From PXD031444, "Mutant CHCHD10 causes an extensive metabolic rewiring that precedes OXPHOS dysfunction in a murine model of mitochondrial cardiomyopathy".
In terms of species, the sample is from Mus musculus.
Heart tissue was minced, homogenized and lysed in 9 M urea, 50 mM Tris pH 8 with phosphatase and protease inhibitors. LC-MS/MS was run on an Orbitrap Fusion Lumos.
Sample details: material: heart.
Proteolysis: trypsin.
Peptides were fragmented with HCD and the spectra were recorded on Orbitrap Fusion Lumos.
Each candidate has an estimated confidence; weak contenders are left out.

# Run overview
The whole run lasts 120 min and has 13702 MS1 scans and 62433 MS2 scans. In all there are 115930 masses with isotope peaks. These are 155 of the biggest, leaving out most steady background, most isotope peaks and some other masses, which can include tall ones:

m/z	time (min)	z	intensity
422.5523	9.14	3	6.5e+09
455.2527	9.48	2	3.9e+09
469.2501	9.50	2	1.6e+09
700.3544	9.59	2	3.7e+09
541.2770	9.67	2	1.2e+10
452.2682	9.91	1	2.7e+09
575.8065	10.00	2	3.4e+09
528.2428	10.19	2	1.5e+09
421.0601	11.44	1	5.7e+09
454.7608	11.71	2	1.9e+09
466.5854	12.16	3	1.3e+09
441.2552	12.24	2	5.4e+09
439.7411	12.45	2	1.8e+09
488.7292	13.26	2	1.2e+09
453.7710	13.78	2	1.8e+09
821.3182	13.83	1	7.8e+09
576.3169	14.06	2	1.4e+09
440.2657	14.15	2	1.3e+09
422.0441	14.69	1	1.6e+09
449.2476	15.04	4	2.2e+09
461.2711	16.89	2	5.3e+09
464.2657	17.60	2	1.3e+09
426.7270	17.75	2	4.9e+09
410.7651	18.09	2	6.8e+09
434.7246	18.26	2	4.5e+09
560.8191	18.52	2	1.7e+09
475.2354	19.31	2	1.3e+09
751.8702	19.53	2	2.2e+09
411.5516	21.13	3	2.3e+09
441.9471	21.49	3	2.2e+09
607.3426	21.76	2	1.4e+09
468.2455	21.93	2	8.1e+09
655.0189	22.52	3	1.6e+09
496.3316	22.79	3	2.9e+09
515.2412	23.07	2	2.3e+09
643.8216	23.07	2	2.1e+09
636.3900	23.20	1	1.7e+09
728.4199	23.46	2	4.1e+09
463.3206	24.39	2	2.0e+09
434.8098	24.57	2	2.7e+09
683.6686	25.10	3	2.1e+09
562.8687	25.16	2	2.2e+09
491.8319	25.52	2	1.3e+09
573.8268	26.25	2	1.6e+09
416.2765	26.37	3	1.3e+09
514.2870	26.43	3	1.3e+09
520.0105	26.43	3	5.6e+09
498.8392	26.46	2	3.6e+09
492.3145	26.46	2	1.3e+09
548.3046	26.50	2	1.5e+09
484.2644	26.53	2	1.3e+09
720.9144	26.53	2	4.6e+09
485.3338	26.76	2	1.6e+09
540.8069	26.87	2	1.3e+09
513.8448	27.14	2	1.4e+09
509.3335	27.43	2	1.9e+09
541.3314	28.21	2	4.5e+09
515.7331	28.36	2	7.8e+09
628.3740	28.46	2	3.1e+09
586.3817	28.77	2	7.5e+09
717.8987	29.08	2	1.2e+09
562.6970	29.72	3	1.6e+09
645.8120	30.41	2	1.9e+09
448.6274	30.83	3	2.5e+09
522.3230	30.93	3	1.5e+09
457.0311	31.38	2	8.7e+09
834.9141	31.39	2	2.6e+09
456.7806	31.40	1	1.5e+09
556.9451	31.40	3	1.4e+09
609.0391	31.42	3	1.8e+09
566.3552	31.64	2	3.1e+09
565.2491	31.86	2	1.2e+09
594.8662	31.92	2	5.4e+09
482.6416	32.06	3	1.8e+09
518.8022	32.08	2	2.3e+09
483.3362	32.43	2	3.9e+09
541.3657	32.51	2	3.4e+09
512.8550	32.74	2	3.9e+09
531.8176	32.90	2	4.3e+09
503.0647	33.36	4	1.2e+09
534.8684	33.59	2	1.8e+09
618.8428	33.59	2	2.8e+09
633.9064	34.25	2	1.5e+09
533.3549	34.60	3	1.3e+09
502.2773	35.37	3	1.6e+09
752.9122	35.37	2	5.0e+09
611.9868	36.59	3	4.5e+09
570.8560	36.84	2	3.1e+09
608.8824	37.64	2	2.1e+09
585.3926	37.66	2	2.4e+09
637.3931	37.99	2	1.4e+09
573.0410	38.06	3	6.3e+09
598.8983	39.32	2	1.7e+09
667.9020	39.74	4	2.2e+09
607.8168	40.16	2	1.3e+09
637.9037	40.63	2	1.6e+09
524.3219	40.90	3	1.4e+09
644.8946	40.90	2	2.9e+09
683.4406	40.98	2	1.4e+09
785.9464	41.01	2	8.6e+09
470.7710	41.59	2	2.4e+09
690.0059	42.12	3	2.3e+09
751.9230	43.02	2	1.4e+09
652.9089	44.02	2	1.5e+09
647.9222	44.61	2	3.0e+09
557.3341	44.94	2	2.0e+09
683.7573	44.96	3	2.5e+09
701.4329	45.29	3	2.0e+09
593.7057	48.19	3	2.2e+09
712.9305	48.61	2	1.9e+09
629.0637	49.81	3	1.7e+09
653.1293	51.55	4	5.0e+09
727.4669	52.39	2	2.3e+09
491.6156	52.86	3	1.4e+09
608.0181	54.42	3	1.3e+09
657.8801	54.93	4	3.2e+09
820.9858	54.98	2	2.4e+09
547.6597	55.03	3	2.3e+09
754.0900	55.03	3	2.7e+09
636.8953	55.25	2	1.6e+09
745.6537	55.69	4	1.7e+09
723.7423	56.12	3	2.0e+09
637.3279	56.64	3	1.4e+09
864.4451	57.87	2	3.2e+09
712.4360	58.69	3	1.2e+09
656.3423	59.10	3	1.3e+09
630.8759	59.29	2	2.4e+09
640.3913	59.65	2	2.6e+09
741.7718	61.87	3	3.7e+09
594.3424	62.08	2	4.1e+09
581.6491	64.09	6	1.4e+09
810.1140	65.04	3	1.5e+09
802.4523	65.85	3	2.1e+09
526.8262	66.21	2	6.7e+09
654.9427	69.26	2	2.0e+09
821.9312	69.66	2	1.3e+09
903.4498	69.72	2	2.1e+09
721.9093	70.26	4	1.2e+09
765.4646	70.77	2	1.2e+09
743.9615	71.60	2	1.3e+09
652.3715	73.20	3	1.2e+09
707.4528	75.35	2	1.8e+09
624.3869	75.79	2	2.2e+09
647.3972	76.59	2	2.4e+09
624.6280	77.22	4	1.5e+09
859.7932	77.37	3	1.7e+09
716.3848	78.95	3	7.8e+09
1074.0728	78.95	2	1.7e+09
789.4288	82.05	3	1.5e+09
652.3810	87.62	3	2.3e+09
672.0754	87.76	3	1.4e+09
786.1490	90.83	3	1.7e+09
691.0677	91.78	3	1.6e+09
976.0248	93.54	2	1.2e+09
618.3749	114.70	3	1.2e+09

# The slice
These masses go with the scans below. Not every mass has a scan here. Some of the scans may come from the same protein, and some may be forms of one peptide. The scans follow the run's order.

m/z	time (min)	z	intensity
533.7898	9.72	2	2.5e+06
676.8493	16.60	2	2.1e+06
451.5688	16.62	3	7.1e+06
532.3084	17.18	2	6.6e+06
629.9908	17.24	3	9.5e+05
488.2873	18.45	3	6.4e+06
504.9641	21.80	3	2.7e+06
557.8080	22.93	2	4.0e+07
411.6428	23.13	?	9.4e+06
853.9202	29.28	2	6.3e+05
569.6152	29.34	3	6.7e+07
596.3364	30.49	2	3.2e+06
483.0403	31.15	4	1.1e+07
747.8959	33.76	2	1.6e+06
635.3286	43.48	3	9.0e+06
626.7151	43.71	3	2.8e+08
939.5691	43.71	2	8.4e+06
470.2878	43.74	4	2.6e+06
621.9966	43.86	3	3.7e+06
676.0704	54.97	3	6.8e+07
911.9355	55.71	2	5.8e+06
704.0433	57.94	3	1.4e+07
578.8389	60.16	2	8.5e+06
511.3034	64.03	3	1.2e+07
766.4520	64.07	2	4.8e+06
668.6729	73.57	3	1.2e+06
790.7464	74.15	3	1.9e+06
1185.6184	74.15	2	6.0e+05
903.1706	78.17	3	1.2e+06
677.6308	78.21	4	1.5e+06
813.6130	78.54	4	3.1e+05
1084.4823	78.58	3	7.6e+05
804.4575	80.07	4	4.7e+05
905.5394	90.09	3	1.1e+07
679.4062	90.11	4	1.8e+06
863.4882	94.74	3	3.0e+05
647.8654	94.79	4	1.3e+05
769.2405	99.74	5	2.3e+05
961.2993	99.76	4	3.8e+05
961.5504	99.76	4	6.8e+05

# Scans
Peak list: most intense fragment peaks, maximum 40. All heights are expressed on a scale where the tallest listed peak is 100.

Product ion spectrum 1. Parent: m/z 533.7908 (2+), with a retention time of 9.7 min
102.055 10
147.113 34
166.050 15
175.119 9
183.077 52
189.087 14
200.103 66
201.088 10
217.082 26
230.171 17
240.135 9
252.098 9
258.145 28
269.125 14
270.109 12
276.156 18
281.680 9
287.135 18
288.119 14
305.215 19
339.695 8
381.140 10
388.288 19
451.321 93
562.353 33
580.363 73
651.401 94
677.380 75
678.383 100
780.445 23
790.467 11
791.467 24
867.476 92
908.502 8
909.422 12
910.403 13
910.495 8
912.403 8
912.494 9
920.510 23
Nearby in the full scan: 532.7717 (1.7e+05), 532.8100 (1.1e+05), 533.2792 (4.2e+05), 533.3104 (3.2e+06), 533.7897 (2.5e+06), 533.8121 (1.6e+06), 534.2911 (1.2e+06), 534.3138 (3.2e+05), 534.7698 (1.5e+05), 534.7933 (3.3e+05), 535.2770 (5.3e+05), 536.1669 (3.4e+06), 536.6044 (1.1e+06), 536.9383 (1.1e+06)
Annotation: 651.401 [y3+] | 451.321 [y1+] | 867.476 [y5+] | 580.363 [y2+] | 200.103 [b2+] | 183.077 [b2-NH3+] | 562.353 [y2-H2O+] | 217.082 [int SE] | 780.445 [y4+] | 305.215 [whole tag] | 287.135 [b3+] | 269.125 [b3-H2O+] | 189.087 [int SE-CO] | 288.119 [int SEA] | 270.109 [b3-NH3+] | 201.088 [int EA] | 102.055 [imm. E]
Candidate peptides:
1. AQSEAEK[+304.2071]	99%

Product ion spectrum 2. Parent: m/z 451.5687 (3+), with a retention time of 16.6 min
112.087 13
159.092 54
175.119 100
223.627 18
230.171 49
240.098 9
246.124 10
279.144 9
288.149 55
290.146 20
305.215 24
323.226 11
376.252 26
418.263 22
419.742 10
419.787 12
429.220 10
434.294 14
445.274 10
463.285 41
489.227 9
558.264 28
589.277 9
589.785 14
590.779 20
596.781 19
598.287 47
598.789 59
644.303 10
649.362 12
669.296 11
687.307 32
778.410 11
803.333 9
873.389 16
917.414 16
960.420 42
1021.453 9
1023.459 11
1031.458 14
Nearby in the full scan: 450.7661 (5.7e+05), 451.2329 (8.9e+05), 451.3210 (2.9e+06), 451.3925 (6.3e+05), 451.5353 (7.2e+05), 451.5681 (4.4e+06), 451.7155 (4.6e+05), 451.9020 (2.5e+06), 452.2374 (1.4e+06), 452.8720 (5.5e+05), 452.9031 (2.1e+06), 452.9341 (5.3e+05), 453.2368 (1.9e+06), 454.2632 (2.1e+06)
Annotation: 175.119 [y1+] | 288.149 [y4++] | 159.092 [imm. W] | 960.420 [y7-NH3+] | 463.285 [b2+] | 687.307 [y5-NH3+] | 558.264 [y4-NH3+] | 376.252 [b1+] | 305.215 [whole tag] | 290.146 [y2+] | 223.627 [y3++] | 873.389 [y6-NH3+] | 112.087 [imm. R-NH3] | 649.362 [b3+] | 778.410 [b4+] | 445.274 [b2-H2O+] | 429.220 [y3-NH3+] | 489.227 [y7++] | 279.144 [y4-H2O++]
Candidate peptides:
1. [+304.2071]-ASWEERDR	99%

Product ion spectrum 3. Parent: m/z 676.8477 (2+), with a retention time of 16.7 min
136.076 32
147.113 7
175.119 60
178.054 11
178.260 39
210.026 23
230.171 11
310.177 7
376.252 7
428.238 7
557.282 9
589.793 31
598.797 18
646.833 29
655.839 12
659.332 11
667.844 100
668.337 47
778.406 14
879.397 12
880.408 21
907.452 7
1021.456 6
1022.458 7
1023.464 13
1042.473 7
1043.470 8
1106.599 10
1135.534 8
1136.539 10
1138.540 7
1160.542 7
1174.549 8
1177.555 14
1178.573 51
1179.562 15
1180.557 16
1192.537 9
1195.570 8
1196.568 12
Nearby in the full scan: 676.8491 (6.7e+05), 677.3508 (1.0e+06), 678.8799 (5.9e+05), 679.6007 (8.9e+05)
The same neutral mass as scan 2, at another charge and at about the same time. The peaks in common include that scan's b1+, b4+ and y1+.
Annotation: 667.844 [p-H2O++] | 175.119 [y1+] | 1178.573 [b7+] | 668.337 [p-NH3++] | 589.793 [b7++] | 778.406 [b4+] | 557.282 [y4-H2O+] | 907.452 [b5+] | 376.252 [b1+] | 428.238 [y3-H2O+]
Candidate peptides:
1. [+304.2071]-ASWEERDR	90%

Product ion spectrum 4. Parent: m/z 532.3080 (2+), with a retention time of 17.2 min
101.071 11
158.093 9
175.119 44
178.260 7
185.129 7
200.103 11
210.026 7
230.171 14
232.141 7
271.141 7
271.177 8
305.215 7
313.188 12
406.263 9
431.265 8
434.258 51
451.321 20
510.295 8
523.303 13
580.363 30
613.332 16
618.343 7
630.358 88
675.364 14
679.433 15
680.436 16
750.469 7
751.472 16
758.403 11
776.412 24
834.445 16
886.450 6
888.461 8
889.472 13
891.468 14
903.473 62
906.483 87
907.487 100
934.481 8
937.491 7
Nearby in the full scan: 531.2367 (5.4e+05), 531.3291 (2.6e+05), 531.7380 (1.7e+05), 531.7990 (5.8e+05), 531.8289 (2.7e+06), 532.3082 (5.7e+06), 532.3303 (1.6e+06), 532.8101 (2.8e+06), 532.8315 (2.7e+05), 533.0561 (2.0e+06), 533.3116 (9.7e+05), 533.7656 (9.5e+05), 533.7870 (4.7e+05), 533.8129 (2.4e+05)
Annotation: 630.358 [y6+] | 434.258 [b1+] | 175.119 [y1+] | 776.412 [b5+] | 613.332 [y6-NH3+] | 675.364 [b4+] | 523.303 [p-H2O++] | 758.403 [b5-H2O+] | 158.093 [y1-NH3+] | 406.263 [a1+] | 271.177 [y2-NH3+] | 305.215 [whole tag] | 618.343 [b3+]
Candidate peptides:
1. [+304.2071]-EPSGTLR	99%

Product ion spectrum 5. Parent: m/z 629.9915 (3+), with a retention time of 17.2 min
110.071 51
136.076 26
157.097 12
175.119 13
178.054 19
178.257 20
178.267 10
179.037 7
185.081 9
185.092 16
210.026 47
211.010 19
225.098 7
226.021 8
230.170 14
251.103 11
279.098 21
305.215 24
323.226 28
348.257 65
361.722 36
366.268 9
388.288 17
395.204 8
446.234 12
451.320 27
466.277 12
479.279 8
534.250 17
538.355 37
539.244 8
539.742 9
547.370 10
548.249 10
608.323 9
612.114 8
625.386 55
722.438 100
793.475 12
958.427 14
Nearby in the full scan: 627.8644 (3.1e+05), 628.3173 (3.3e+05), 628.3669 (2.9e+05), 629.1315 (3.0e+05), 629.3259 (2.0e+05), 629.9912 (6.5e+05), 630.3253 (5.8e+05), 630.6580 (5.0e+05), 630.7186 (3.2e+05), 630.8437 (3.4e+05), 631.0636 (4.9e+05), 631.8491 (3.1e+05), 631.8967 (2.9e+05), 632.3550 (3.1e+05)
Annotation: 722.438 [y4+] | 625.386 [y3+] | 110.071 [imm. H] | 538.355 [y2+] | 361.722 [y4++] | 451.320 [y1+] | 136.076 [imm. Y] | 305.215 [whole tag] | 279.098 [b2+] | 185.092 [int SP] | 958.427 [b9+] | 793.475 [y5+] | 157.097 [int SP-CO] | 251.103 [a2+] | 548.249 [b10++] | 539.742 [b10-H2O++ 13C] | 539.244 [b10-H2O++] | 225.098 [int HS]
Candidate peptides:
1. YDSPLHSASHAPSSK[+304.2071]	99%

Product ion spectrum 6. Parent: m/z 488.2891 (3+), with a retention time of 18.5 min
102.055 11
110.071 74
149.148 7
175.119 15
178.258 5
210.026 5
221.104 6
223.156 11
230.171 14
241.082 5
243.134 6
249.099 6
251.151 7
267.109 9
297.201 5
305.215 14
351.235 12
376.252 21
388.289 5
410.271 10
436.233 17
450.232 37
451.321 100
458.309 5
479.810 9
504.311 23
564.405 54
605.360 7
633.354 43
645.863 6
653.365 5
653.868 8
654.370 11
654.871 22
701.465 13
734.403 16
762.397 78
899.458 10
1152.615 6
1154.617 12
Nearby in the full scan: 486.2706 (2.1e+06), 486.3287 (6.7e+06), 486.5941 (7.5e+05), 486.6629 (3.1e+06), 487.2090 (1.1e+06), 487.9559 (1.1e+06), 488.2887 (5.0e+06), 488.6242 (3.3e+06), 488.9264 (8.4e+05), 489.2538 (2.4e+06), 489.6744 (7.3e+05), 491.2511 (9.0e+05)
Annotation: 451.321 [y1+] | 762.397 [b4+] | 110.071 [imm. H] | 564.405 [y2+] | 633.354 [b3+] | 450.232 [b5++] | 504.311 [b2+] | 376.252 [b1+] | 734.403 [a4+] | 305.215 [whole tag] | 701.465 [y3+] | 351.235 [y3++] | 102.055 [imm. E] | 223.156 [int HI-CO] | 899.458 [b5+] | 267.109 [int EH] | 251.151 [int HI] | 605.360 [a3+] | 249.099 [int EH-H2O]
Candidate peptides:
1. [+304.2071]-AQEEHIK[+304.2071]	99%

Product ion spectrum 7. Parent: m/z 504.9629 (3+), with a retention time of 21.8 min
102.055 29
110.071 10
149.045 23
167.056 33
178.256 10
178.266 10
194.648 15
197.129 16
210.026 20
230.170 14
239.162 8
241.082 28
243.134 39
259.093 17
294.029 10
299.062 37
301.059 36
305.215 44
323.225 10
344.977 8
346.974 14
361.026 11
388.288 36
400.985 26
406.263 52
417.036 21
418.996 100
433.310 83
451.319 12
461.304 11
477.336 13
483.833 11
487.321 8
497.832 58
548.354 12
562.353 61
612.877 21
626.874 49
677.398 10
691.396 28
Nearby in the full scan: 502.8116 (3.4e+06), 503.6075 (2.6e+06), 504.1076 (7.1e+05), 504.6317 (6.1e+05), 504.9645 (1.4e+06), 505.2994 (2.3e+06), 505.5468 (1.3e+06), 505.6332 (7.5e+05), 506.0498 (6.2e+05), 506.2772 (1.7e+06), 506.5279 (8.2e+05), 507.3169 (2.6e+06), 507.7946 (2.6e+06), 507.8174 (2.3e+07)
Annotation: none made
Candidate peptides: no confident match

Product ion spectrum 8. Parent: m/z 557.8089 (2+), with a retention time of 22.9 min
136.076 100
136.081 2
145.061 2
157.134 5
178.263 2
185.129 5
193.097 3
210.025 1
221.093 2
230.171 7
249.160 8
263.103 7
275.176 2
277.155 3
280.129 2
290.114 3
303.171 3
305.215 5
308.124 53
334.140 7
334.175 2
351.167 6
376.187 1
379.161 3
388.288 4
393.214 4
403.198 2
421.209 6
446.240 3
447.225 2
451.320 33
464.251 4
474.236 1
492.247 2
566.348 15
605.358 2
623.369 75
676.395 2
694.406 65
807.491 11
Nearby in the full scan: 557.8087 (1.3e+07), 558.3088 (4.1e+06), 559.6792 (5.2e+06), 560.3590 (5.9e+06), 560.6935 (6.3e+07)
Annotation: 136.076 [imm. Y] | 623.369 [y3+] | 694.406 [y4+] | 308.124 [b3+] | 451.320 [y1+] | 566.348 [y2+] | 807.491 [y5+] | 249.160 [int YL-CO] | 421.209 [b4+] | 305.215 [whole tag] | 185.129 [int LA] | 157.134 [int LA-CO] | 464.251 [a5+] | 393.214 [a4+] | 277.155 [int YL] | 193.097 [int GY-CO] | 290.114 [b3-H2O+] | 334.175 [int GYL] | 403.198 [b4-H2O+] | 605.358 [y3-H2O+] | 221.093 [int GY] | 492.247 [b5+] | 280.129 [a3+] | 145.061 [b2+] | 676.395 [y4-H2O+] | 474.236 [b5-H2O+]
Candidate peptides:
1. SGYLAGDK[+304.2071]	99%

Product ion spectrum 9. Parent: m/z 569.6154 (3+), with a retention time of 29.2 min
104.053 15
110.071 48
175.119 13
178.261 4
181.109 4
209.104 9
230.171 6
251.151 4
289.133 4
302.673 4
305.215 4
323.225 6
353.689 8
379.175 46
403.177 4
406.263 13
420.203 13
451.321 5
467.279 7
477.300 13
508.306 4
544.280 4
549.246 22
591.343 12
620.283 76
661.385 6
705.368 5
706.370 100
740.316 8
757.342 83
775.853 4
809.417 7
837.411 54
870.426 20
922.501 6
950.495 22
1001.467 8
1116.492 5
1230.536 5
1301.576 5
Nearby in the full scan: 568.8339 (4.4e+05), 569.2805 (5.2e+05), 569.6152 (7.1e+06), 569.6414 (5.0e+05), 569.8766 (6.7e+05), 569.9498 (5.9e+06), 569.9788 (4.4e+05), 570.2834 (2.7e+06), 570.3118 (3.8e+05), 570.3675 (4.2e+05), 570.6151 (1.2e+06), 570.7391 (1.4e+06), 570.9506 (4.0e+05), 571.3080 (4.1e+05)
Annotation: 706.370 [b4+] | 757.342 [y6+] | 620.283 [y5+] | 837.411 [b5+] | 110.071 [imm. H] | 379.175 [y6++] | 549.246 [y4+] | 950.495 [b6+] | 870.426 [y7+] | 104.053 [imm. M] | 420.203 [y3+] | 175.119 [y1+] | 477.300 [b2+] | 406.263 [b1+] | 591.343 [b3+] | 209.104 [int HA] | 740.316 [y6-NH3+] | 1001.467 [y8+] | 809.417 [a5+] | 922.501 [a6+] | 1116.492 [y9+] | 1301.576 [y11+] | 1230.536 [y10+] | 305.215 [whole tag] | 544.280 [b7++] | 403.177 [y3-NH3+] | 181.109 [int HA-CO] | 251.151 [int IH] | 289.133 [y2-NH3+]
Candidate peptides:
1. [+304.2071]-TANDMIHAENMR	99%

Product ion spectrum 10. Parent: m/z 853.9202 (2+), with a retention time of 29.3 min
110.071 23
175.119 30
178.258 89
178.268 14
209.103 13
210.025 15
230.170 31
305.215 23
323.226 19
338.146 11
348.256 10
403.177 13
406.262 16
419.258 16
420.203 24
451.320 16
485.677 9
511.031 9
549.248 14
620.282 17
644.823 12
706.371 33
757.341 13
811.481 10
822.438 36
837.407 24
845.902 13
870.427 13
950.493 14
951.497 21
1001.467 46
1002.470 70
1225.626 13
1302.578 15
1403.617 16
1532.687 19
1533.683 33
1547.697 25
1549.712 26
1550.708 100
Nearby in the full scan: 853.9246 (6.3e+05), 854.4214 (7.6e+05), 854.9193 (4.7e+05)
The same neutral mass as scan 9, in a different charge state and at about the same time. The peaks in common include that scan's b6+, y1+, y3+, y4+, y5+, y6+, y7+ and y8+.
Annotation: 1001.467 [y8+] | 706.371 [b4+] | 175.119 [y1+] | 420.203 [y3+] | 837.407 [b5+] | 110.071 [imm. H] | 305.215 [whole tag] | 620.282 [y5+] | 406.262 [b1+] | 549.248 [y4+] | 950.493 [b6+] | 403.177 [y3-NH3+] | 757.341 [y6+] | 870.427 [y7+] | 338.146 [int HAE]
Candidate peptides:
1. [+304.2071]-TANDMIHAENMR	99%

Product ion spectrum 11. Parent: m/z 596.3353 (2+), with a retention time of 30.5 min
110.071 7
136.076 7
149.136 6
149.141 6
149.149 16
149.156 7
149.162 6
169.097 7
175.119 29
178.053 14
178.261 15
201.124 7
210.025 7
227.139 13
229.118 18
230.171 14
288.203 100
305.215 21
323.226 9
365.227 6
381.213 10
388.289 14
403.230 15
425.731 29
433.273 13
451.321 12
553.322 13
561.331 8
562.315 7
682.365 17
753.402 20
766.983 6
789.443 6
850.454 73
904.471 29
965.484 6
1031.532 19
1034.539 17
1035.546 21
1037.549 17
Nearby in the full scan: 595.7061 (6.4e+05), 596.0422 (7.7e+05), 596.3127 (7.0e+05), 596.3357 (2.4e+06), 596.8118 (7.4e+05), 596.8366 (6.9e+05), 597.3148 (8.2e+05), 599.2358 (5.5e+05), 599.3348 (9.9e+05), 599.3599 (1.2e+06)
Annotation: 288.203 [y2+] | 175.119 [y1+] | 904.471 [b5+] | 305.215 [whole tag] | 403.230 [y3+] | 433.273 [b1+] | 561.331 [b2+] | 789.443 [b4+]
Candidate peptides:
1. [+304.2071]-QQLDDLR	90%
2. [+304.2071]-QQLDDIR	10%
The I/L forms fit the peaks equally well.

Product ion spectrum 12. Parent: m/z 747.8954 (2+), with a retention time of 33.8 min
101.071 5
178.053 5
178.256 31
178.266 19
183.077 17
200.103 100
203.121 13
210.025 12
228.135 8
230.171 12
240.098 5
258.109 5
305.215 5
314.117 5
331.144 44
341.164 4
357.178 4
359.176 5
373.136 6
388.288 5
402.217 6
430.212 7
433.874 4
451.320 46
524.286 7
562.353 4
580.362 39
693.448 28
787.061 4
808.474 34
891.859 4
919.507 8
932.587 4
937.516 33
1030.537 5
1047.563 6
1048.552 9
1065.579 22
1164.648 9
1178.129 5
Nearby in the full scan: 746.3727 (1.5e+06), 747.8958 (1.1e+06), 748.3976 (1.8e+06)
Annotation: 200.103 [b2+] | 451.320 [y1+] | 331.144 [b3+] | 580.362 [y2+] | 808.474 [y4+] | 937.516 [y5+] | 693.448 [y3+] | 1065.579 [y6+] | 183.077 [b2-NH3+] | 1048.552 [y6-NH3+] | 1164.648 [y7+] | 919.507 [y5-H2O+] | 228.135 [int VQ] | 524.286 [y6-H2O++] | 430.212 [b4+] | 1047.563 [y6-H2O+] | 402.217 [a4+] | 373.136 [int QED] | 305.215 [whole tag] | 359.176 [int QMV] | 101.071 [imm. Q] | 258.109 [int QE] | 314.117 [b3-NH3+] | 240.098 [int QE-H2O] | 357.178 [int VQE] | 562.353 [y2-H2O+]
Candidate peptides:
1. AQMVQEDLEK[+304.2071]	99%

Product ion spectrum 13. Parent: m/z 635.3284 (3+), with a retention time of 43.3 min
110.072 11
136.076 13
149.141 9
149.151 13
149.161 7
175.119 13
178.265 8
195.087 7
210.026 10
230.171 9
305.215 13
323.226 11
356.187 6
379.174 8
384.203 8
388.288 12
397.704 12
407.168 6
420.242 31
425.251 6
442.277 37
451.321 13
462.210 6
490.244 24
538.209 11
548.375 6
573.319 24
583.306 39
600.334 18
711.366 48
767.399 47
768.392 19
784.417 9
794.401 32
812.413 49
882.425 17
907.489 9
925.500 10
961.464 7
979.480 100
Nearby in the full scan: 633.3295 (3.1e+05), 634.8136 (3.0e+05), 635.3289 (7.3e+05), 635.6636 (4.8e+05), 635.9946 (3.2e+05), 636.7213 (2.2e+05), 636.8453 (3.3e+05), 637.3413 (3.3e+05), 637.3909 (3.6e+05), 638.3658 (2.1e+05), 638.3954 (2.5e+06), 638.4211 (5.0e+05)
Annotation: 979.480 [y9+] | 812.413 [b4+] | 711.366 [b3+] | 767.399 [y7+] | 583.306 [b2+] | 442.277 [y4+] | 794.401 [b4-H2O+] | 420.242 [b1+] | 573.319 [y5+] | 490.244 [y9++] | 882.425 [y8+] | 305.215 [whole tag] | 136.076 [imm. Y] | 175.119 [y1+] | 538.209 [int PDGHM] | 110.072 [imm. H] | 925.500 [b5+] | 907.489 [b5-H2O+] | 784.417 [a4+] | 384.203 [y7++] | 961.464 [y9-H2O+] | 195.087 [int GH] | 425.251 [y4-NH3+] | 407.168 [int PDGH]
Candidate peptides:
1. [+304.2071]-DYQTLPDGHMPAVR	99%

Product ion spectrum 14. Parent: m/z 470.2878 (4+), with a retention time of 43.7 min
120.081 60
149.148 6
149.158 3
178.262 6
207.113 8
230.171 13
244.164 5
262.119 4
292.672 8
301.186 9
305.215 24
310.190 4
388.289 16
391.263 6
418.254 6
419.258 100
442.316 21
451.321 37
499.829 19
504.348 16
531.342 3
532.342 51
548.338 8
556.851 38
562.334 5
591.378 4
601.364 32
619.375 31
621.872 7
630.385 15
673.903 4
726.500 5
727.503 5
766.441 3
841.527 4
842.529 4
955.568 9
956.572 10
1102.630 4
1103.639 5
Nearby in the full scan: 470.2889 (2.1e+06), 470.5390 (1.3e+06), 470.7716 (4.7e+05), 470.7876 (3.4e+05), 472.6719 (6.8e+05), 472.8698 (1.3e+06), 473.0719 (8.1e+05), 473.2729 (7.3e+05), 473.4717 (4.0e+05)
Annotation: 419.258 [b1+] | 120.081 [imm. F] | 532.342 [b2+] | 556.851 [y4++] | 451.321 [y1+] | 601.364 [b3-H2O+] | 619.375 [b3+] | 305.215 [whole tag] | 442.316 [y2++] | 499.829 [y3++] | 504.348 [a2+] | 630.385 [y5++] | 548.338 [y4-NH3++] | 621.872 [y5-NH3++] | 391.263 [a1+] | 262.119 [int FN] | 591.378 [a3+] | 673.903 [y6++] | 766.441 [b4+]
Candidate peptides:
1. [+304.2071]-NISFNDK[+304.2071]K[+304.2071]	99%

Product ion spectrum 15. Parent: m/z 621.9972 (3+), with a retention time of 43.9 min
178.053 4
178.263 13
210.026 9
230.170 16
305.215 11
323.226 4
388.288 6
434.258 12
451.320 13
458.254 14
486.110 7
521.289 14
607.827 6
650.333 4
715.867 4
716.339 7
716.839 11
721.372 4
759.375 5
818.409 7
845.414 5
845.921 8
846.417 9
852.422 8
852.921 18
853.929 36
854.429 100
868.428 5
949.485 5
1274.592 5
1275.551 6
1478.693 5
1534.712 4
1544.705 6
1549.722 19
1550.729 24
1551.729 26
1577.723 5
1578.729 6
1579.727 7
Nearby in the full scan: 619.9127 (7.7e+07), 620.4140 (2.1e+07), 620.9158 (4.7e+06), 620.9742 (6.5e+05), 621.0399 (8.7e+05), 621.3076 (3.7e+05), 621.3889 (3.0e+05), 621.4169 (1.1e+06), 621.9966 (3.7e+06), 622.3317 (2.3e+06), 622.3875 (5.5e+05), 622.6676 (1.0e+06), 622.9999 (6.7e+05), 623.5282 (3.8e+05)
Annotation: none made
Candidate peptides: unidentified

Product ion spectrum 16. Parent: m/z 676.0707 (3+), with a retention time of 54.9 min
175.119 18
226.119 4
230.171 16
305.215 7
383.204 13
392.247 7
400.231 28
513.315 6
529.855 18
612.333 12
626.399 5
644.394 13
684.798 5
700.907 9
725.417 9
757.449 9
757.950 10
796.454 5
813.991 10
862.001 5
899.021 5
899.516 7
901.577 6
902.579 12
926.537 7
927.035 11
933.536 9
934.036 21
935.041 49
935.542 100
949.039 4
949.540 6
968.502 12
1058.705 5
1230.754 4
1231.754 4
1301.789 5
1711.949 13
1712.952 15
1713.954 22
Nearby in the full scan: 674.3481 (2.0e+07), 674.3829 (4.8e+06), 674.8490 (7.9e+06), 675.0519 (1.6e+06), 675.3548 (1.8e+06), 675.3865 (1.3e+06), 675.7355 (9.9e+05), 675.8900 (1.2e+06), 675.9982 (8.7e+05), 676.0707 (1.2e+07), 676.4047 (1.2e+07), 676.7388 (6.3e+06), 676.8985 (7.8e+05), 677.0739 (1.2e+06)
Annotation: 400.231 [y3+] | 529.855 [y6++] | 175.119 [y1+] | 383.204 [y3-NH3+] | 968.502 [b7+] | 612.333 [b3+] | 813.991 [b10++] | 757.950 [b9++ 13C] | 757.449 [b9++] | 700.907 [b8++] | 725.417 [b4+] | 305.215 [whole tag] | 392.247 [b1+] | 513.315 [y4+] | 796.454 [b5+] | 1301.789 [y9+] | 1058.705 [y6+] | 626.399 [y5+] | 1231.754 [y8+ 13C] | 1230.754 [y8+]
Candidate peptides:
1. [+304.2071]-SGYLAGDK[+304.2071]LLPQR	99%

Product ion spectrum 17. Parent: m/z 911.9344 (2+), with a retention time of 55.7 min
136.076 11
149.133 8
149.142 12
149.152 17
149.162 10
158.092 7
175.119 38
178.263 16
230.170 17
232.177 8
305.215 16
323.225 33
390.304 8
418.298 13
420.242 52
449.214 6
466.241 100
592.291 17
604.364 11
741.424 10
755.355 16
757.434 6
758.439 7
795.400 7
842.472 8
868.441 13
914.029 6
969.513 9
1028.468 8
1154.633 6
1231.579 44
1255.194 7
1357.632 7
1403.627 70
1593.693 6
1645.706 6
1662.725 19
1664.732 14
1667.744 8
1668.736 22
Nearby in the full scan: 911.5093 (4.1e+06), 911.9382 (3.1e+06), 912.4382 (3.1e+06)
Annotation: 466.241 [y3+] | 1403.627 [y11+] | 420.242 [b1+] | 1231.579 [y9+] | 175.119 [y1+] | 592.291 [b3+] | 305.215 [whole tag] | 755.355 [b4+] | 868.441 [b5+] | 136.076 [imm. Y] | 1028.468 [b6+] | 1357.632 [b9+] | 795.400 [y6+] | 158.092 [y1-NH3+] | 449.214 [y3-NH3+]
Candidate peptides:
1. [+304.2071]-N[+0.9840]GDYLC[+57.0215]TLDYQR	99%

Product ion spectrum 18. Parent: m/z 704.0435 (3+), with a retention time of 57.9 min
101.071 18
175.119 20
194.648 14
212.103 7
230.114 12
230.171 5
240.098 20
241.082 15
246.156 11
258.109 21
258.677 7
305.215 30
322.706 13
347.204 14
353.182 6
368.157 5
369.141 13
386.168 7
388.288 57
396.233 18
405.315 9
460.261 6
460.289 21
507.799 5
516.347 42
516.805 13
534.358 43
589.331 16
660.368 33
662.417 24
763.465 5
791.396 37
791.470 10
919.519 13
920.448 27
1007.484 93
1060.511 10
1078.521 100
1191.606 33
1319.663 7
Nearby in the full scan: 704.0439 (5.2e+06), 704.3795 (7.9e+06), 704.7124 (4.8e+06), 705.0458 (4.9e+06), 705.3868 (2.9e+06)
Annotation: 1078.521 [y10+] | 1007.484 [y9+] | 534.358 [b2+] | 516.347 [b2-H2O+] | 660.368 [y6+] | 1191.606 [y11+] | 305.215 [whole tag] | 920.448 [y8+] | 662.417 [b3+] | 460.289 [y4+] | 258.109 [int QE] | 240.098 [int QE-H2O] | 175.119 [y1+] | 396.233 [b4++] | 101.071 [imm. Q] | 589.331 [y5+] | 347.204 [y3+] | 516.805 [b6++] | 919.519 [b5+] | 322.706 [b3-H2O++] | 230.114 [int TQ] | 246.156 [y2+] | 1060.511 [y10-H2O+] | 405.315 [a1+] | 1319.663 [y12+] | 212.103 [int TQ-H2O] | 386.168 [int QEQ] | 258.677 [b2-H2O++] | 460.261 [b5++] | 507.799 [b6-H2O++] | 368.157 [int QEQ-H2O]
Candidate peptides:
1. K[+304.2071]TQEQLASEMAELTAR	95%
2. [+304.2071]-KTQEQLASEMAELTAR	5%
These differ only in where the modification sits.

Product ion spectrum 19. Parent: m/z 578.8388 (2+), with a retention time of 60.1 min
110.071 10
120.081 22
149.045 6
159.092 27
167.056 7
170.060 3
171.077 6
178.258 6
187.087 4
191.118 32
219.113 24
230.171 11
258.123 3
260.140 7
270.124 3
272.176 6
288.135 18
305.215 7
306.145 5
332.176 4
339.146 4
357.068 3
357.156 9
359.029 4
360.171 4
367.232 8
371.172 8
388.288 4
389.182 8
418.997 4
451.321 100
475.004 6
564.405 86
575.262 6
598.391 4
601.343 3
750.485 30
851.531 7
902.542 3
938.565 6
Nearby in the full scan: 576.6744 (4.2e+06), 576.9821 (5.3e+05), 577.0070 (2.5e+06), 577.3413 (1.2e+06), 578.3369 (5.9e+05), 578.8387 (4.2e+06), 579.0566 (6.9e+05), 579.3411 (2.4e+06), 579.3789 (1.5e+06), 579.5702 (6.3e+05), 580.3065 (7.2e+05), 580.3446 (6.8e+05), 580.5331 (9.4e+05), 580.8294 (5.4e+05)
Annotation: 451.321 [y1+] | 564.405 [y2+] | 191.118 [a2+] | 750.485 [y3+] | 159.092 [imm. W] | 219.113 [b2+] | 120.081 [imm. F] | 288.135 [b3-H2O+] | 389.182 [b4-H2O+] | 305.215 [whole tag] | 851.531 [y4+] | 938.565 [y5+] | 575.262 [b5-H2O+] | 306.145 [b3+]
Candidate peptides:
1. AFSTWLK[+304.2071]	99%

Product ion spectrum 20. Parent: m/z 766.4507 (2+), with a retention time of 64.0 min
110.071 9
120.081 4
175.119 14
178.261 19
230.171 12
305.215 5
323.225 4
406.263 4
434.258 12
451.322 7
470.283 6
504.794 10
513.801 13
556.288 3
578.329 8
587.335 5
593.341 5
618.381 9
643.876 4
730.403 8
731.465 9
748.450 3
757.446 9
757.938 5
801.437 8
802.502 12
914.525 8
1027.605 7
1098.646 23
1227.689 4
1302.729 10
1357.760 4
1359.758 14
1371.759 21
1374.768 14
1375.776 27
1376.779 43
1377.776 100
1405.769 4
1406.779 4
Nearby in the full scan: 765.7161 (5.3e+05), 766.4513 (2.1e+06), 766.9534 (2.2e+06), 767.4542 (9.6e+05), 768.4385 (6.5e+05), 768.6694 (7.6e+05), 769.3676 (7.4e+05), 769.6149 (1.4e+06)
Annotation: 1098.646 [y10+] | 175.119 [y1+] | 513.801 [b7++] | 434.258 [b1+] | 802.502 [b5+] | 504.794 [b7-H2O++] | 731.465 [b4+] | 757.446 [p-H2O++] | 618.381 [b3+] | 110.071 [imm. H] | 730.403 [y6+] | 578.329 [b8-H2O++] | 914.525 [y8+] | 801.437 [y7+] | 1027.605 [y9+] | 470.283 [b6++] | 593.341 [y5+] | 757.938 [p-NH3++] | 305.215 [whole tag] | 587.335 [b8++] | 643.876 [b9++] | 120.081 [imm. F] | 406.263 [a1+]
Candidate peptides:
1. [+304.2071]-EALLAHSFLAR	99%

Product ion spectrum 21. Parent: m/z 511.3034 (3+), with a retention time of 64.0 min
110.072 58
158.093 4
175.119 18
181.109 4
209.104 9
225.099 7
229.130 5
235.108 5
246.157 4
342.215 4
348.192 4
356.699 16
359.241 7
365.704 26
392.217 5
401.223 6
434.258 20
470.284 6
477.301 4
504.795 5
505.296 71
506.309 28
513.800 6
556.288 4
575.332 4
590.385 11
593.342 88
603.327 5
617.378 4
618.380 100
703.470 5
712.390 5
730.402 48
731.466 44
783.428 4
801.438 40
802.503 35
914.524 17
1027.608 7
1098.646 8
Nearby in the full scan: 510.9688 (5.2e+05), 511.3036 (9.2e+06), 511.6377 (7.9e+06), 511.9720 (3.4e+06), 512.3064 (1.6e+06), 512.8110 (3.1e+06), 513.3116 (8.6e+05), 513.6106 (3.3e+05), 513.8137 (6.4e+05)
Same neutral mass as scan 20, at another charge and at about the same time. Shared peaks include that scan's b7++, y1+, y5+, y6+, y7+, y8+, y9+ and y10+.
Annotation: 618.380 [b3+] | 593.342 [y5+] | 505.296 [b2+] | 110.072 [imm. H] | 730.402 [y6+] | 731.466 [b4+] | 801.438 [y7+] | 802.503 [b5+] | 506.309 [y4+] | 365.704 [y6++] | 434.258 [b1+] | 175.119 [y1+] | 914.524 [y8+] | 356.699 [y6-H2O++] | 590.385 [a3+] | 209.104 [int AH] | 1098.646 [y10+] | 359.241 [y3+] | 225.099 [int HS] | 1027.608 [y9+] | 513.800 [b7++] | 401.223 [y7++] | 470.284 [b6++] | 504.795 [b7-H2O++] | 712.390 [y6-H2O+] | 229.130 [y2-NH3+] | 235.108 [int SF] | 392.217 [y7-H2O++] | 703.470 [a4+] | 181.109 [int AH-CO] | 246.157 [y2+] | 477.301 [a2+] | 348.192 [int SFL] | 575.332 [y5-H2O+] | 342.215 [y3-NH3+] | 158.093 [y1-NH3+] | 783.428 [y7-H2O+]
Candidate peptides:
1. [+304.2071]-EALLAHSFLAR	99%

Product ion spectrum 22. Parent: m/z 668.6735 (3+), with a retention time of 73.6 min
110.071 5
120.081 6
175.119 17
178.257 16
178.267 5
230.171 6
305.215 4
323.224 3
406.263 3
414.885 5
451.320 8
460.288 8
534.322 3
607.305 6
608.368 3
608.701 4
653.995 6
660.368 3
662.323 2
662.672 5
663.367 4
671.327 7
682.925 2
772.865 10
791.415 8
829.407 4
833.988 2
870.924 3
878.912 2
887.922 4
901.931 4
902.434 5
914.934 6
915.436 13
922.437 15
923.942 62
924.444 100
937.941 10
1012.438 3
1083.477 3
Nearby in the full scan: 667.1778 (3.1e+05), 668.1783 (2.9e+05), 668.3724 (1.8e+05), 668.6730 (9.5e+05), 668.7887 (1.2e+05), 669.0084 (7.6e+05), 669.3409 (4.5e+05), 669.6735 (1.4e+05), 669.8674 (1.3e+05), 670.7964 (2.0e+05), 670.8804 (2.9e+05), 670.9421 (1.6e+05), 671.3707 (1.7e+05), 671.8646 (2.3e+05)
Against scan 18, this peptide measures about 106.11 Da lighter. The peaks in common include scan 18's y1+, y4+ and y6+.
Annotation: 175.119 [y1+] | 791.415 [b4+] | 460.288 [y4+] | 671.327 [y12++] | 662.672 [p-H2O+++] | 663.367 [b3+] | 305.215 [whole tag] | 660.368 [y6+] | 1083.477 [y10-NH3+] | 534.322 [b2+] | 406.263 [b1+] | 1012.438 [y9-NH3+] | 662.323 [y12-H2O++]
Candidate peptides:
1. [+304.2071]-TQEQLASEMAELTAR, carrying a sodium ion in place of a proton (+21.982 Da) at an undetermined site	90%

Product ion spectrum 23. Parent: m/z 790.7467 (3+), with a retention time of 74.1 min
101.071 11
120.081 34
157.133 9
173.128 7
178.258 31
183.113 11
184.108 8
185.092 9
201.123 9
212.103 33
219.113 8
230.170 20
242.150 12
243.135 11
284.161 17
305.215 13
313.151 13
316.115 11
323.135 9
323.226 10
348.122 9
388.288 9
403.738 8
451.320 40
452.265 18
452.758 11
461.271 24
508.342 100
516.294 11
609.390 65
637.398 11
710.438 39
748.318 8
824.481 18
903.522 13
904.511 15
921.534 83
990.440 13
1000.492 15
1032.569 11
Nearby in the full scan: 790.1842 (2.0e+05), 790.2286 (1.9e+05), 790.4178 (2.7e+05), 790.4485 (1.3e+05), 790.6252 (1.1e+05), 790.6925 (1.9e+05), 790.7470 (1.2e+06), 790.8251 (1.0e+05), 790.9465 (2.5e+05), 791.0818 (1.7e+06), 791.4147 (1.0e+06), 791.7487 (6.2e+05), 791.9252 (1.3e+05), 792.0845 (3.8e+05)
Annotation: 508.342 [y2+] | 921.534 [y6+] | 609.390 [y3+] | 451.320 [y1+] | 710.438 [y4+] | 120.081 [imm. F] | 212.103 [int PN] | 461.271 [y6++] | 452.265 [y6-H2O++] | 824.481 [y5+] | 284.161 [b3-H2O+] | 904.511 [y6-NH3+] | 313.151 [int PNT] | 305.215 [whole tag] | 903.522 [y6-H2O+] | 990.440 [b9+] | 242.150 [int IQ] | 516.294 [y7-H2O++] | 452.758 [y6-NH3++] | 1032.569 [y7-NH3+] | 316.115 [int DAE] | 243.135 [int EL] | 101.071 [imm. Q] | 183.113 [b2-H2O+] | 201.123 [b2+] | 348.122 [int TMD] | 403.738 [y5-H2O++] | 219.113 [int FA] | 748.318 [b7+] | 184.108 [int PN-CO] | 173.128 [a2+]
Candidate peptides:
1. VTTMDAELEFAIQPNTTGK[+304.2071]	99%

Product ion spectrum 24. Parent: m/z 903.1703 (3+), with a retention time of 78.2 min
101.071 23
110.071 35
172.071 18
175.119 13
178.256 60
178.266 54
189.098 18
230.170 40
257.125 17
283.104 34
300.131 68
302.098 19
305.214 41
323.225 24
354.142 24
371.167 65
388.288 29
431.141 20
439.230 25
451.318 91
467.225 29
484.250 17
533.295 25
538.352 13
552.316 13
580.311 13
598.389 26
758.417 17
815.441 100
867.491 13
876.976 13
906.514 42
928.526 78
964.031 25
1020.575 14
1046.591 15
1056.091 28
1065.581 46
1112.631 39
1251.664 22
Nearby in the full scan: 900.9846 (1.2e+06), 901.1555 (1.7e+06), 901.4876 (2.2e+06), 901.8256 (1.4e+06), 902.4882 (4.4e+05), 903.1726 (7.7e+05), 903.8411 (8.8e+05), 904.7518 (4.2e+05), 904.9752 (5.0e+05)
Annotation: 815.441 [y4+] | 451.318 [y1+] | 928.526 [y5+] | 300.131 [b3+] | 371.167 [b4+] | 1065.581 [y6+] | 906.514 [y9++] | 305.214 [whole tag] | 1112.631 [y13++] | 110.071 [imm. H] | 283.104 [b3-NH3+] | 467.225 [b5-NH3+] | 1056.091 [y12++] | 598.389 [y2+] | 533.295 [y6++] | 964.031 [y10++] | 354.142 [b4-NH3+] | 101.071 [imm. Q] | 1251.664 [y7+] | 172.071 [b2+] | 484.250 [b5+] | 257.125 [int GQA] | 758.417 [y3+] | 1020.575 [y11++] | 580.311 [b6-NH3+]
Candidate peptides:
1. NGQALLALDK[+304.2071]QWHLGC[+57.0215]FK[+304.2071]	99%

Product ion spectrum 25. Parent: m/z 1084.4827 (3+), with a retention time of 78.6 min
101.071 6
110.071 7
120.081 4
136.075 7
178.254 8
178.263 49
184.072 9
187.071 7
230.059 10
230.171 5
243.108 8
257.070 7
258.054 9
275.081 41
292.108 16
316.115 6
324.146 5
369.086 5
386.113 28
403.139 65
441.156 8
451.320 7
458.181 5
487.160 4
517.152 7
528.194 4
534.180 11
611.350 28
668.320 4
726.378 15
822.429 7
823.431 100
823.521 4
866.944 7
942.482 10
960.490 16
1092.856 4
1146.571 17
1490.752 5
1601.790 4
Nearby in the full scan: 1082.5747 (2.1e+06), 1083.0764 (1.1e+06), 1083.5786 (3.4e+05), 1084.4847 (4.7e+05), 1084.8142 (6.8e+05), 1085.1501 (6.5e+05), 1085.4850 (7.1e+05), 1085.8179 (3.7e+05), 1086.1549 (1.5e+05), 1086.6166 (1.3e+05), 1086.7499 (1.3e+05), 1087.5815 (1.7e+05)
Annotation: 823.431 [y4+] | 403.139 [b3+] | 275.081 [b2+] | 386.113 [b3-NH3+] | 611.350 [y2+] | 1146.571 [y6+] | 960.490 [y5+] | 726.378 [y3+] | 534.180 [b4+] | 942.482 [y5-H2O+] | 258.054 [b2-NH3+] | 243.108 [int NQ] | 110.071 [imm. H] | 451.320 [y1+] | 136.075 [imm. Y] | 257.070 [b2-H2O+] | 517.152 [b4-NH3+] | 187.071 [int EG] | 316.115 [int EGE] | 101.071 [imm. Q] | 324.146 [int WH] | 1490.752 [y10+] | 120.081 [imm. F]
Candidate peptides:
1. C[+57.0215]NQMFTEGEEMYLQGSTVWHPDC[+57.0215]K[+304.2071]	90%

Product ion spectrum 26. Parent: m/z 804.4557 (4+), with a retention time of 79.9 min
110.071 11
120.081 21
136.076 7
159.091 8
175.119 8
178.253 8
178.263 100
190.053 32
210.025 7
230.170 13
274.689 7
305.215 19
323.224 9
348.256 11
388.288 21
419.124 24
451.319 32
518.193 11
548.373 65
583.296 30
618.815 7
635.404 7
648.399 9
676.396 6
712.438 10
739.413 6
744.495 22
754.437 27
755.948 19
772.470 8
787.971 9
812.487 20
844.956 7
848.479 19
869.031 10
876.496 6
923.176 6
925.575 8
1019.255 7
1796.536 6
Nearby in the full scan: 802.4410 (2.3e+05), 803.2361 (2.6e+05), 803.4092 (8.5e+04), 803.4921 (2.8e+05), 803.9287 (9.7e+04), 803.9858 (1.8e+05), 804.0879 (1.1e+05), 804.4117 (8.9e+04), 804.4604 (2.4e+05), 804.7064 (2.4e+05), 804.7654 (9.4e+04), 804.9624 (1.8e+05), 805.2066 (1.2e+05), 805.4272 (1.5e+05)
Annotation: 548.373 [y2+] | 451.319 [y1+] | 190.053 [b1+] | 583.296 [b7++] | 419.124 [b3+] | 744.495 [y4+] | 812.487 [y9++] | 755.948 [y8++] | 305.215 [whole tag] | 518.193 [b4+] | 712.438 [y7++] | 869.031 [y10++] | 648.399 [int SQK[+304.2071]] | 925.575 [y11++] | 274.689 [y2++] | 618.815 [b8++]
Candidate peptides:
1. [+42.0106]-M[+15.9949]NDVSQK[+304.2071]AEILLSSC[+57.0215]K[+304.2071]PVPK[+304.2071]	99%

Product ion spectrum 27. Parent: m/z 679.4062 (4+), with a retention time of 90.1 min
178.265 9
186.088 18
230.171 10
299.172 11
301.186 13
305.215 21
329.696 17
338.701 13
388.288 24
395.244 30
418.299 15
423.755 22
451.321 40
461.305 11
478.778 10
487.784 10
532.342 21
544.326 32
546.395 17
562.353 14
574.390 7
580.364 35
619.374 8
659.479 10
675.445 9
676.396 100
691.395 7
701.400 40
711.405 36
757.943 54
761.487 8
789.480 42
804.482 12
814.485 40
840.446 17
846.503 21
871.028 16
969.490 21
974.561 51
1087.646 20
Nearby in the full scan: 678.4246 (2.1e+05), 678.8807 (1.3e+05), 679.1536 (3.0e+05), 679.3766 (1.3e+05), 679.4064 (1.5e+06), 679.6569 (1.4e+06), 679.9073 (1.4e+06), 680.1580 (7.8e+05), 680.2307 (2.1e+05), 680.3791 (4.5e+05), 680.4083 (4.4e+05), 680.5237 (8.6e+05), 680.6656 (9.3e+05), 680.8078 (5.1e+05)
Annotation: 676.396 [b4+] | 757.943 [y7++] | 974.561 [b7+] | 789.480 [b5+] | 814.485 [y8++] | 451.321 [y1+] | 701.400 [y6++] | 711.405 [y3+] | 580.364 [y2+] | 305.215 [whole tag] | 969.490 [y5+] | 532.342 [b2+] | 846.503 [b6+] | 1087.646 [b8+] | 186.088 [int GQ] | 546.395 [int LK[+304.2071]] | 840.446 [y4+] | 871.028 [y9++] | 418.299 [b1+] | 562.353 [y2-H2O+] | 804.482 [int LK[+304.2071]EE] | 299.172 [int LGQ] | 659.479 [int ILK[+304.2071]] | 619.374 [b3+] | 761.487 [a5+] | 691.395 [int K[+304.2071]EE]
Candidate peptides:
1. [+304.2071]-LNSGLGQLILK[+304.2071]EEMEK[+304.2071]	99%

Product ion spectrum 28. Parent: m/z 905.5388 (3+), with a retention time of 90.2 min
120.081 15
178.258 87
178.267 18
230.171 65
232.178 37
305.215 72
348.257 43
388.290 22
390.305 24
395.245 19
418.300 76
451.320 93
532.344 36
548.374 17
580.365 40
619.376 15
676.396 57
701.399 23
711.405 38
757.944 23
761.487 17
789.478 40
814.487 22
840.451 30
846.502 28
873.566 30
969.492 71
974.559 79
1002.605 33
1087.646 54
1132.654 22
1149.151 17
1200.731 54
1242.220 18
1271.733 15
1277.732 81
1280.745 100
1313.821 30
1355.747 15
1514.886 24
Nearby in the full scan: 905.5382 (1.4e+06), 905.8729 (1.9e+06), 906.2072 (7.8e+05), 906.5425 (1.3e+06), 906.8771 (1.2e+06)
The same neutral mass as scan 27, in a different charge state and at about the same time. The peaks in common include scan 27's y1+, y2+, y3+, y4+, y5+, y6++, y7++ and y8++.
Annotation: 451.320 [y1+] | 974.559 [b7+] | 418.300 [b1+] | 305.215 [whole tag] | 969.492 [y5+] | 676.396 [b4+] | 1087.646 [b8+] | 1200.731 [b9+] | 580.365 [y2+] | 789.478 [b5+] | 711.405 [y3+] | 532.344 [b2+] | 1002.605 [b13++] | 840.451 [y4+] | 873.566 [b11++] | 1313.821 [b10+] | 846.502 [b6+] | 1514.886 [y7+] | 390.305 [a1+] | 757.944 [y7++] | 701.399 [y6++] | 1132.654 [b15++] | 814.487 [y8++] | 1149.151 [y15++] | 761.487 [a5+] | 619.376 [b3+]
Candidate peptides:
1. [+304.2071]-LNSGLGQLILK[+304.2071]EEMEK[+304.2071]	99%

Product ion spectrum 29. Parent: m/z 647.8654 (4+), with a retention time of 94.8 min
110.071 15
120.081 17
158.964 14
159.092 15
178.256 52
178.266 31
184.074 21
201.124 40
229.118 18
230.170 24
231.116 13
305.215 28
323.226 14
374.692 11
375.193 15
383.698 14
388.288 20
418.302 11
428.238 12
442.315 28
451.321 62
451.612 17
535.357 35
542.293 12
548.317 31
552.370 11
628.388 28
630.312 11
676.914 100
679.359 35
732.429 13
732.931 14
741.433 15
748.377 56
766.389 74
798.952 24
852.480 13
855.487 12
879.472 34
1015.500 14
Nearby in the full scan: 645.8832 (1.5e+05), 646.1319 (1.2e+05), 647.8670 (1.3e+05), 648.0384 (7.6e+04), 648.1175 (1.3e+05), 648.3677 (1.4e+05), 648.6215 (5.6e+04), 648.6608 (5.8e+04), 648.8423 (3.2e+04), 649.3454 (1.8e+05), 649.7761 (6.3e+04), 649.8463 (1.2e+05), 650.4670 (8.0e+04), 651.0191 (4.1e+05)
Annotation: 676.914 [y6++] | 766.389 [b4+] | 451.321 [y1+] | 748.377 [b4-H2O+] | 201.124 [int SI] | 679.359 [b3+] | 535.357 [y3++] | 879.472 [b5+] | 548.317 [b2+] | 628.388 [y5++] | 305.215 [whole tag] | 442.315 [y2++] | 798.952 [y8++] | 229.118 [int LD] | 451.612 [y6+++] | 741.433 [y7++] | 159.092 [imm. W] | 732.931 [y7-H2O++ 13C] | 732.429 [y7-H2O++] | 855.487 [y9++]
Candidate peptides:
1. [+304.2071]-GWMSILDEPGEWK[+304.2071]K[+304.2071]	99%

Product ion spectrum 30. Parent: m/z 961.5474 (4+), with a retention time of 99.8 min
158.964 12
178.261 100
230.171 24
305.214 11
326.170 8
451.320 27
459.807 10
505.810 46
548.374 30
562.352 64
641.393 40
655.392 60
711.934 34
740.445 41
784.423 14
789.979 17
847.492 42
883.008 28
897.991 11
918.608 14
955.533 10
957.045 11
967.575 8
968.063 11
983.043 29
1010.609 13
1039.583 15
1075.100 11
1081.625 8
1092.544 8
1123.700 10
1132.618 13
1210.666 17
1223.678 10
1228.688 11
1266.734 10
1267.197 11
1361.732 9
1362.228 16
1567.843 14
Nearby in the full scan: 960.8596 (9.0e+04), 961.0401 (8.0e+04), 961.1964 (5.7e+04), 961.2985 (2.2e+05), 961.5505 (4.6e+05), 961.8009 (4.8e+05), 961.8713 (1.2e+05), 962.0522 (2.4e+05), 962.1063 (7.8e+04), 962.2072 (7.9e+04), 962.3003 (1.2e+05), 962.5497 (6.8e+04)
Annotation: 562.352 [b5++] | 655.392 [b6++] | 505.810 [b4++] | 847.492 [b10++] | 740.445 [b8++] | 711.934 [b7++] | 548.374 [y2+] | 983.043 [y14++] | 883.008 [b11++] | 451.320 [y1+] | 1210.666 [y19++] | 789.979 [b9++] | 1039.583 [y15++] | 1567.843 [y10+] | 784.423 [y10++] | 918.608 [y5+] | 1132.618 [y17++] | 1010.609 [b4+] | 1075.100 [y16++] | 1267.197 [y20++] | 968.063 [b13++] | 897.991 [y12++] | 957.045 [p-NH3++++] | 305.214 [whole tag] | 1123.700 [b5+] | 459.807 [y5++] | 1081.625 [b15++]
Candidate peptides:
1. [+304.2071]-K[+304.2071]GSELWLGVDALGLNIYEQNDRLTPK[+304.2071] picked at isotope +1	99%

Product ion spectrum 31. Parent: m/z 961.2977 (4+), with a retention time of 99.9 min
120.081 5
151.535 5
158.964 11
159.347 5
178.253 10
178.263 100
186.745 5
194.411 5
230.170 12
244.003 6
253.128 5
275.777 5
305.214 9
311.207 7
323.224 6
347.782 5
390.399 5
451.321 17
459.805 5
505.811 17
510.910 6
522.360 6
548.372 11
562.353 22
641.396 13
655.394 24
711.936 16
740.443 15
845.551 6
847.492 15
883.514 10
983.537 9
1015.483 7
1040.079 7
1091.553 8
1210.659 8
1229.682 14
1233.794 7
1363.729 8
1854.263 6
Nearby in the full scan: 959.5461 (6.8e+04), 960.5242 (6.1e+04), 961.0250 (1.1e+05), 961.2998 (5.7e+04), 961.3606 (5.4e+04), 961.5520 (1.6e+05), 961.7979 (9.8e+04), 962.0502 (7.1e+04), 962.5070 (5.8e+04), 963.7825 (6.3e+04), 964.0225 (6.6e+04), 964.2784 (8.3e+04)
Annotation: 655.394 [b6++] | 562.353 [b5++] | 505.811 [b4++] | 451.321 [y1+] | 711.936 [b7++] | 847.492 [b10++] | 740.443 [b8++] | 548.372 [y2+] | 305.214 [whole tag] | 1210.659 [y19++] | 459.805 [y5++]
Candidate peptides:
1. [+304.2071]-K[+304.2071]GSELWLGVDALGLNIYEQNDRLTPK[+304.2071]	90%

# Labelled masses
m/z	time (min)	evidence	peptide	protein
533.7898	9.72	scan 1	AQSEAEK[+304.2071]	Msn (or a close relative)
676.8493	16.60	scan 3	[+304.2071]-ASWEERDR	Mrps22
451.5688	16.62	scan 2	[+304.2071]-ASWEERDR	Mrps22
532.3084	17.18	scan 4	[+304.2071]-EPSGTLR	Mrps22
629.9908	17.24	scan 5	YDSPLHSASHAPSSK[+304.2071]	Ablim1
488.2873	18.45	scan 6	[+304.2071]-AQEEHIK[+304.2071]	Tmem143
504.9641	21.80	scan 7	not assigned	-
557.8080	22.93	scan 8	SGYLAGDK[+304.2071]	Msn
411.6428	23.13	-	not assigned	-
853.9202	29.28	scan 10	[+304.2071]-TANDMIHAENMR	Msn
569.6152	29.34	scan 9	[+304.2071]-TANDMIHAENMR	Msn
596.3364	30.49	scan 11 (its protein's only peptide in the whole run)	[+304.2071]-QQLDDLR	Rufy3 (or a close relative) (rests on one peptide)
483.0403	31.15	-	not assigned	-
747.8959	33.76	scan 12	AQMVQEDLEK[+304.2071]	Msn
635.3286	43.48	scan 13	[+304.2071]-DYQTLPDGHMPAVR	Ablim1
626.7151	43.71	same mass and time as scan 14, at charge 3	[+304.2071]-NISFNDK[+304.2071]K[+304.2071]	Msn (or a close relative)
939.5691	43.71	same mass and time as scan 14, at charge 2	[+304.2071]-NISFNDK[+304.2071]K[+304.2071]	Msn (or a close relative)
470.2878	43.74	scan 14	[+304.2071]-NISFNDK[+304.2071]K[+304.2071]	Msn (or a close relative)
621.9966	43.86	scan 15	not assigned	-
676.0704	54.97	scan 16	[+304.2071]-SGYLAGDK[+304.2071]LLPQR	Msn
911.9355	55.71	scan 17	[+304.2071]-N[+0.9840]GDYLC[+57.0215]TLDYQR	Ablim1
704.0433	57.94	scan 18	K[+304.2071]TQEQLASEMAELTAR (site uncertain)	Msn
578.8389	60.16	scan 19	AFSTWLK[+304.2071]	Msn
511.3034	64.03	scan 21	[+304.2071]-EALLAHSFLAR	Tmem143
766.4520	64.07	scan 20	[+304.2071]-EALLAHSFLAR	Tmem143
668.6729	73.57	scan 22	[+304.2071]-TQEQLASEMAELTAR with a sodium ion in place of a proton (+21.982 Da); the site is not settled	Msn
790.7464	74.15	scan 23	VTTMDAELEFAIQPNTTGK[+304.2071]	Msn (or a close relative)
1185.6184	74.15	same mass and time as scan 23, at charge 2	VTTMDAELEFAIQPNTTGK[+304.2071]	Msn (or a close relative)
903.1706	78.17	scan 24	NGQALLALDK[+304.2071]QWHLGC[+57.0215]FK[+304.2071]	Ablim1
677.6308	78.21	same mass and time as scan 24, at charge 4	NGQALLALDK[+304.2071]QWHLGC[+57.0215]FK[+304.2071]	Ablim1
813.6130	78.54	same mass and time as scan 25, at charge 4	C[+57.0215]NQMFTEGEEMYLQGSTVWHPDC[+57.0215]K[+304.2071]	Ablim1
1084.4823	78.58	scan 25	C[+57.0215]NQMFTEGEEMYLQGSTVWHPDC[+57.0215]K[+304.2071]	Ablim1
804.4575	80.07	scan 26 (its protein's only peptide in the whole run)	[+42.0106]-M[+15.9949]NDVSQK[+304.2071]AEILLSSC[+57.0215]K[+304.2071]PVPK[+304.2071]	Nexn (rests on one peptide)
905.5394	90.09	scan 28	[+304.2071]-LNSGLGQLILK[+304.2071]EEMEK[+304.2071]	Ablim1
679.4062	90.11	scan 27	[+304.2071]-LNSGLGQLILK[+304.2071]EEMEK[+304.2071]	Ablim1
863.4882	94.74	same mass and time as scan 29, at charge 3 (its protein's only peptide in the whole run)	[+304.2071]-GWMSILDEPGEWK[+304.2071]K[+304.2071]	Triobp (rests on one peptide)
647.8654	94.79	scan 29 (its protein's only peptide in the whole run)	[+304.2071]-GWMSILDEPGEWK[+304.2071]K[+304.2071]	Triobp (rests on one peptide)
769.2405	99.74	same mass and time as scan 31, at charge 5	[+304.2071]-K[+304.2071]GSELWLGVDALGLNIYEQNDRLTPK[+304.2071]	Msn
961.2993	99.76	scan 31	[+304.2071]-K[+304.2071]GSELWLGVDALGLNIYEQNDRLTPK[+304.2071]	Msn
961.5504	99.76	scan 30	[+304.2071]-K[+304.2071]GSELWLGVDALGLNIYEQNDRLTPK[+304.2071] picked at isotope +1	Msn

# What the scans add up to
- Scans 1, 8, 9, 10, 12, 14, 16, 18, 19, 22, 23, 30 and 31: 11 peptides of Moesin (Msn, P26041). These scans cover residues 9-27, 54-60, 144-156, 212-237, 247-254, 382-388, 412-427, 449-458 and 539-550 of its 577 residues. 3 of the peptides could also come from a close relative.
- Scans 2, 3 and 4: 2 peptides of Small ribosomal subunit protein mS22 (Mrps22, Q9CXW2). These scans cover residues 175-181 and 183-190 of its 359 residues.
- Scans 5, 13, 17, 24, 25, 27 and 28: 6 peptides of Actin-binding LIM protein 1 (Ablim1, Q8K4G5). These scans cover residues 141-152, 235-252, 314-337, 694-709, 721-735 and 770-783 of its 861 residues.
- Scans 6, 20 and 21: 2 peptides of Transmembrane protein 143 (Tmem143, Q8VD26). These scans cover residues 358-375 of its 458 residues.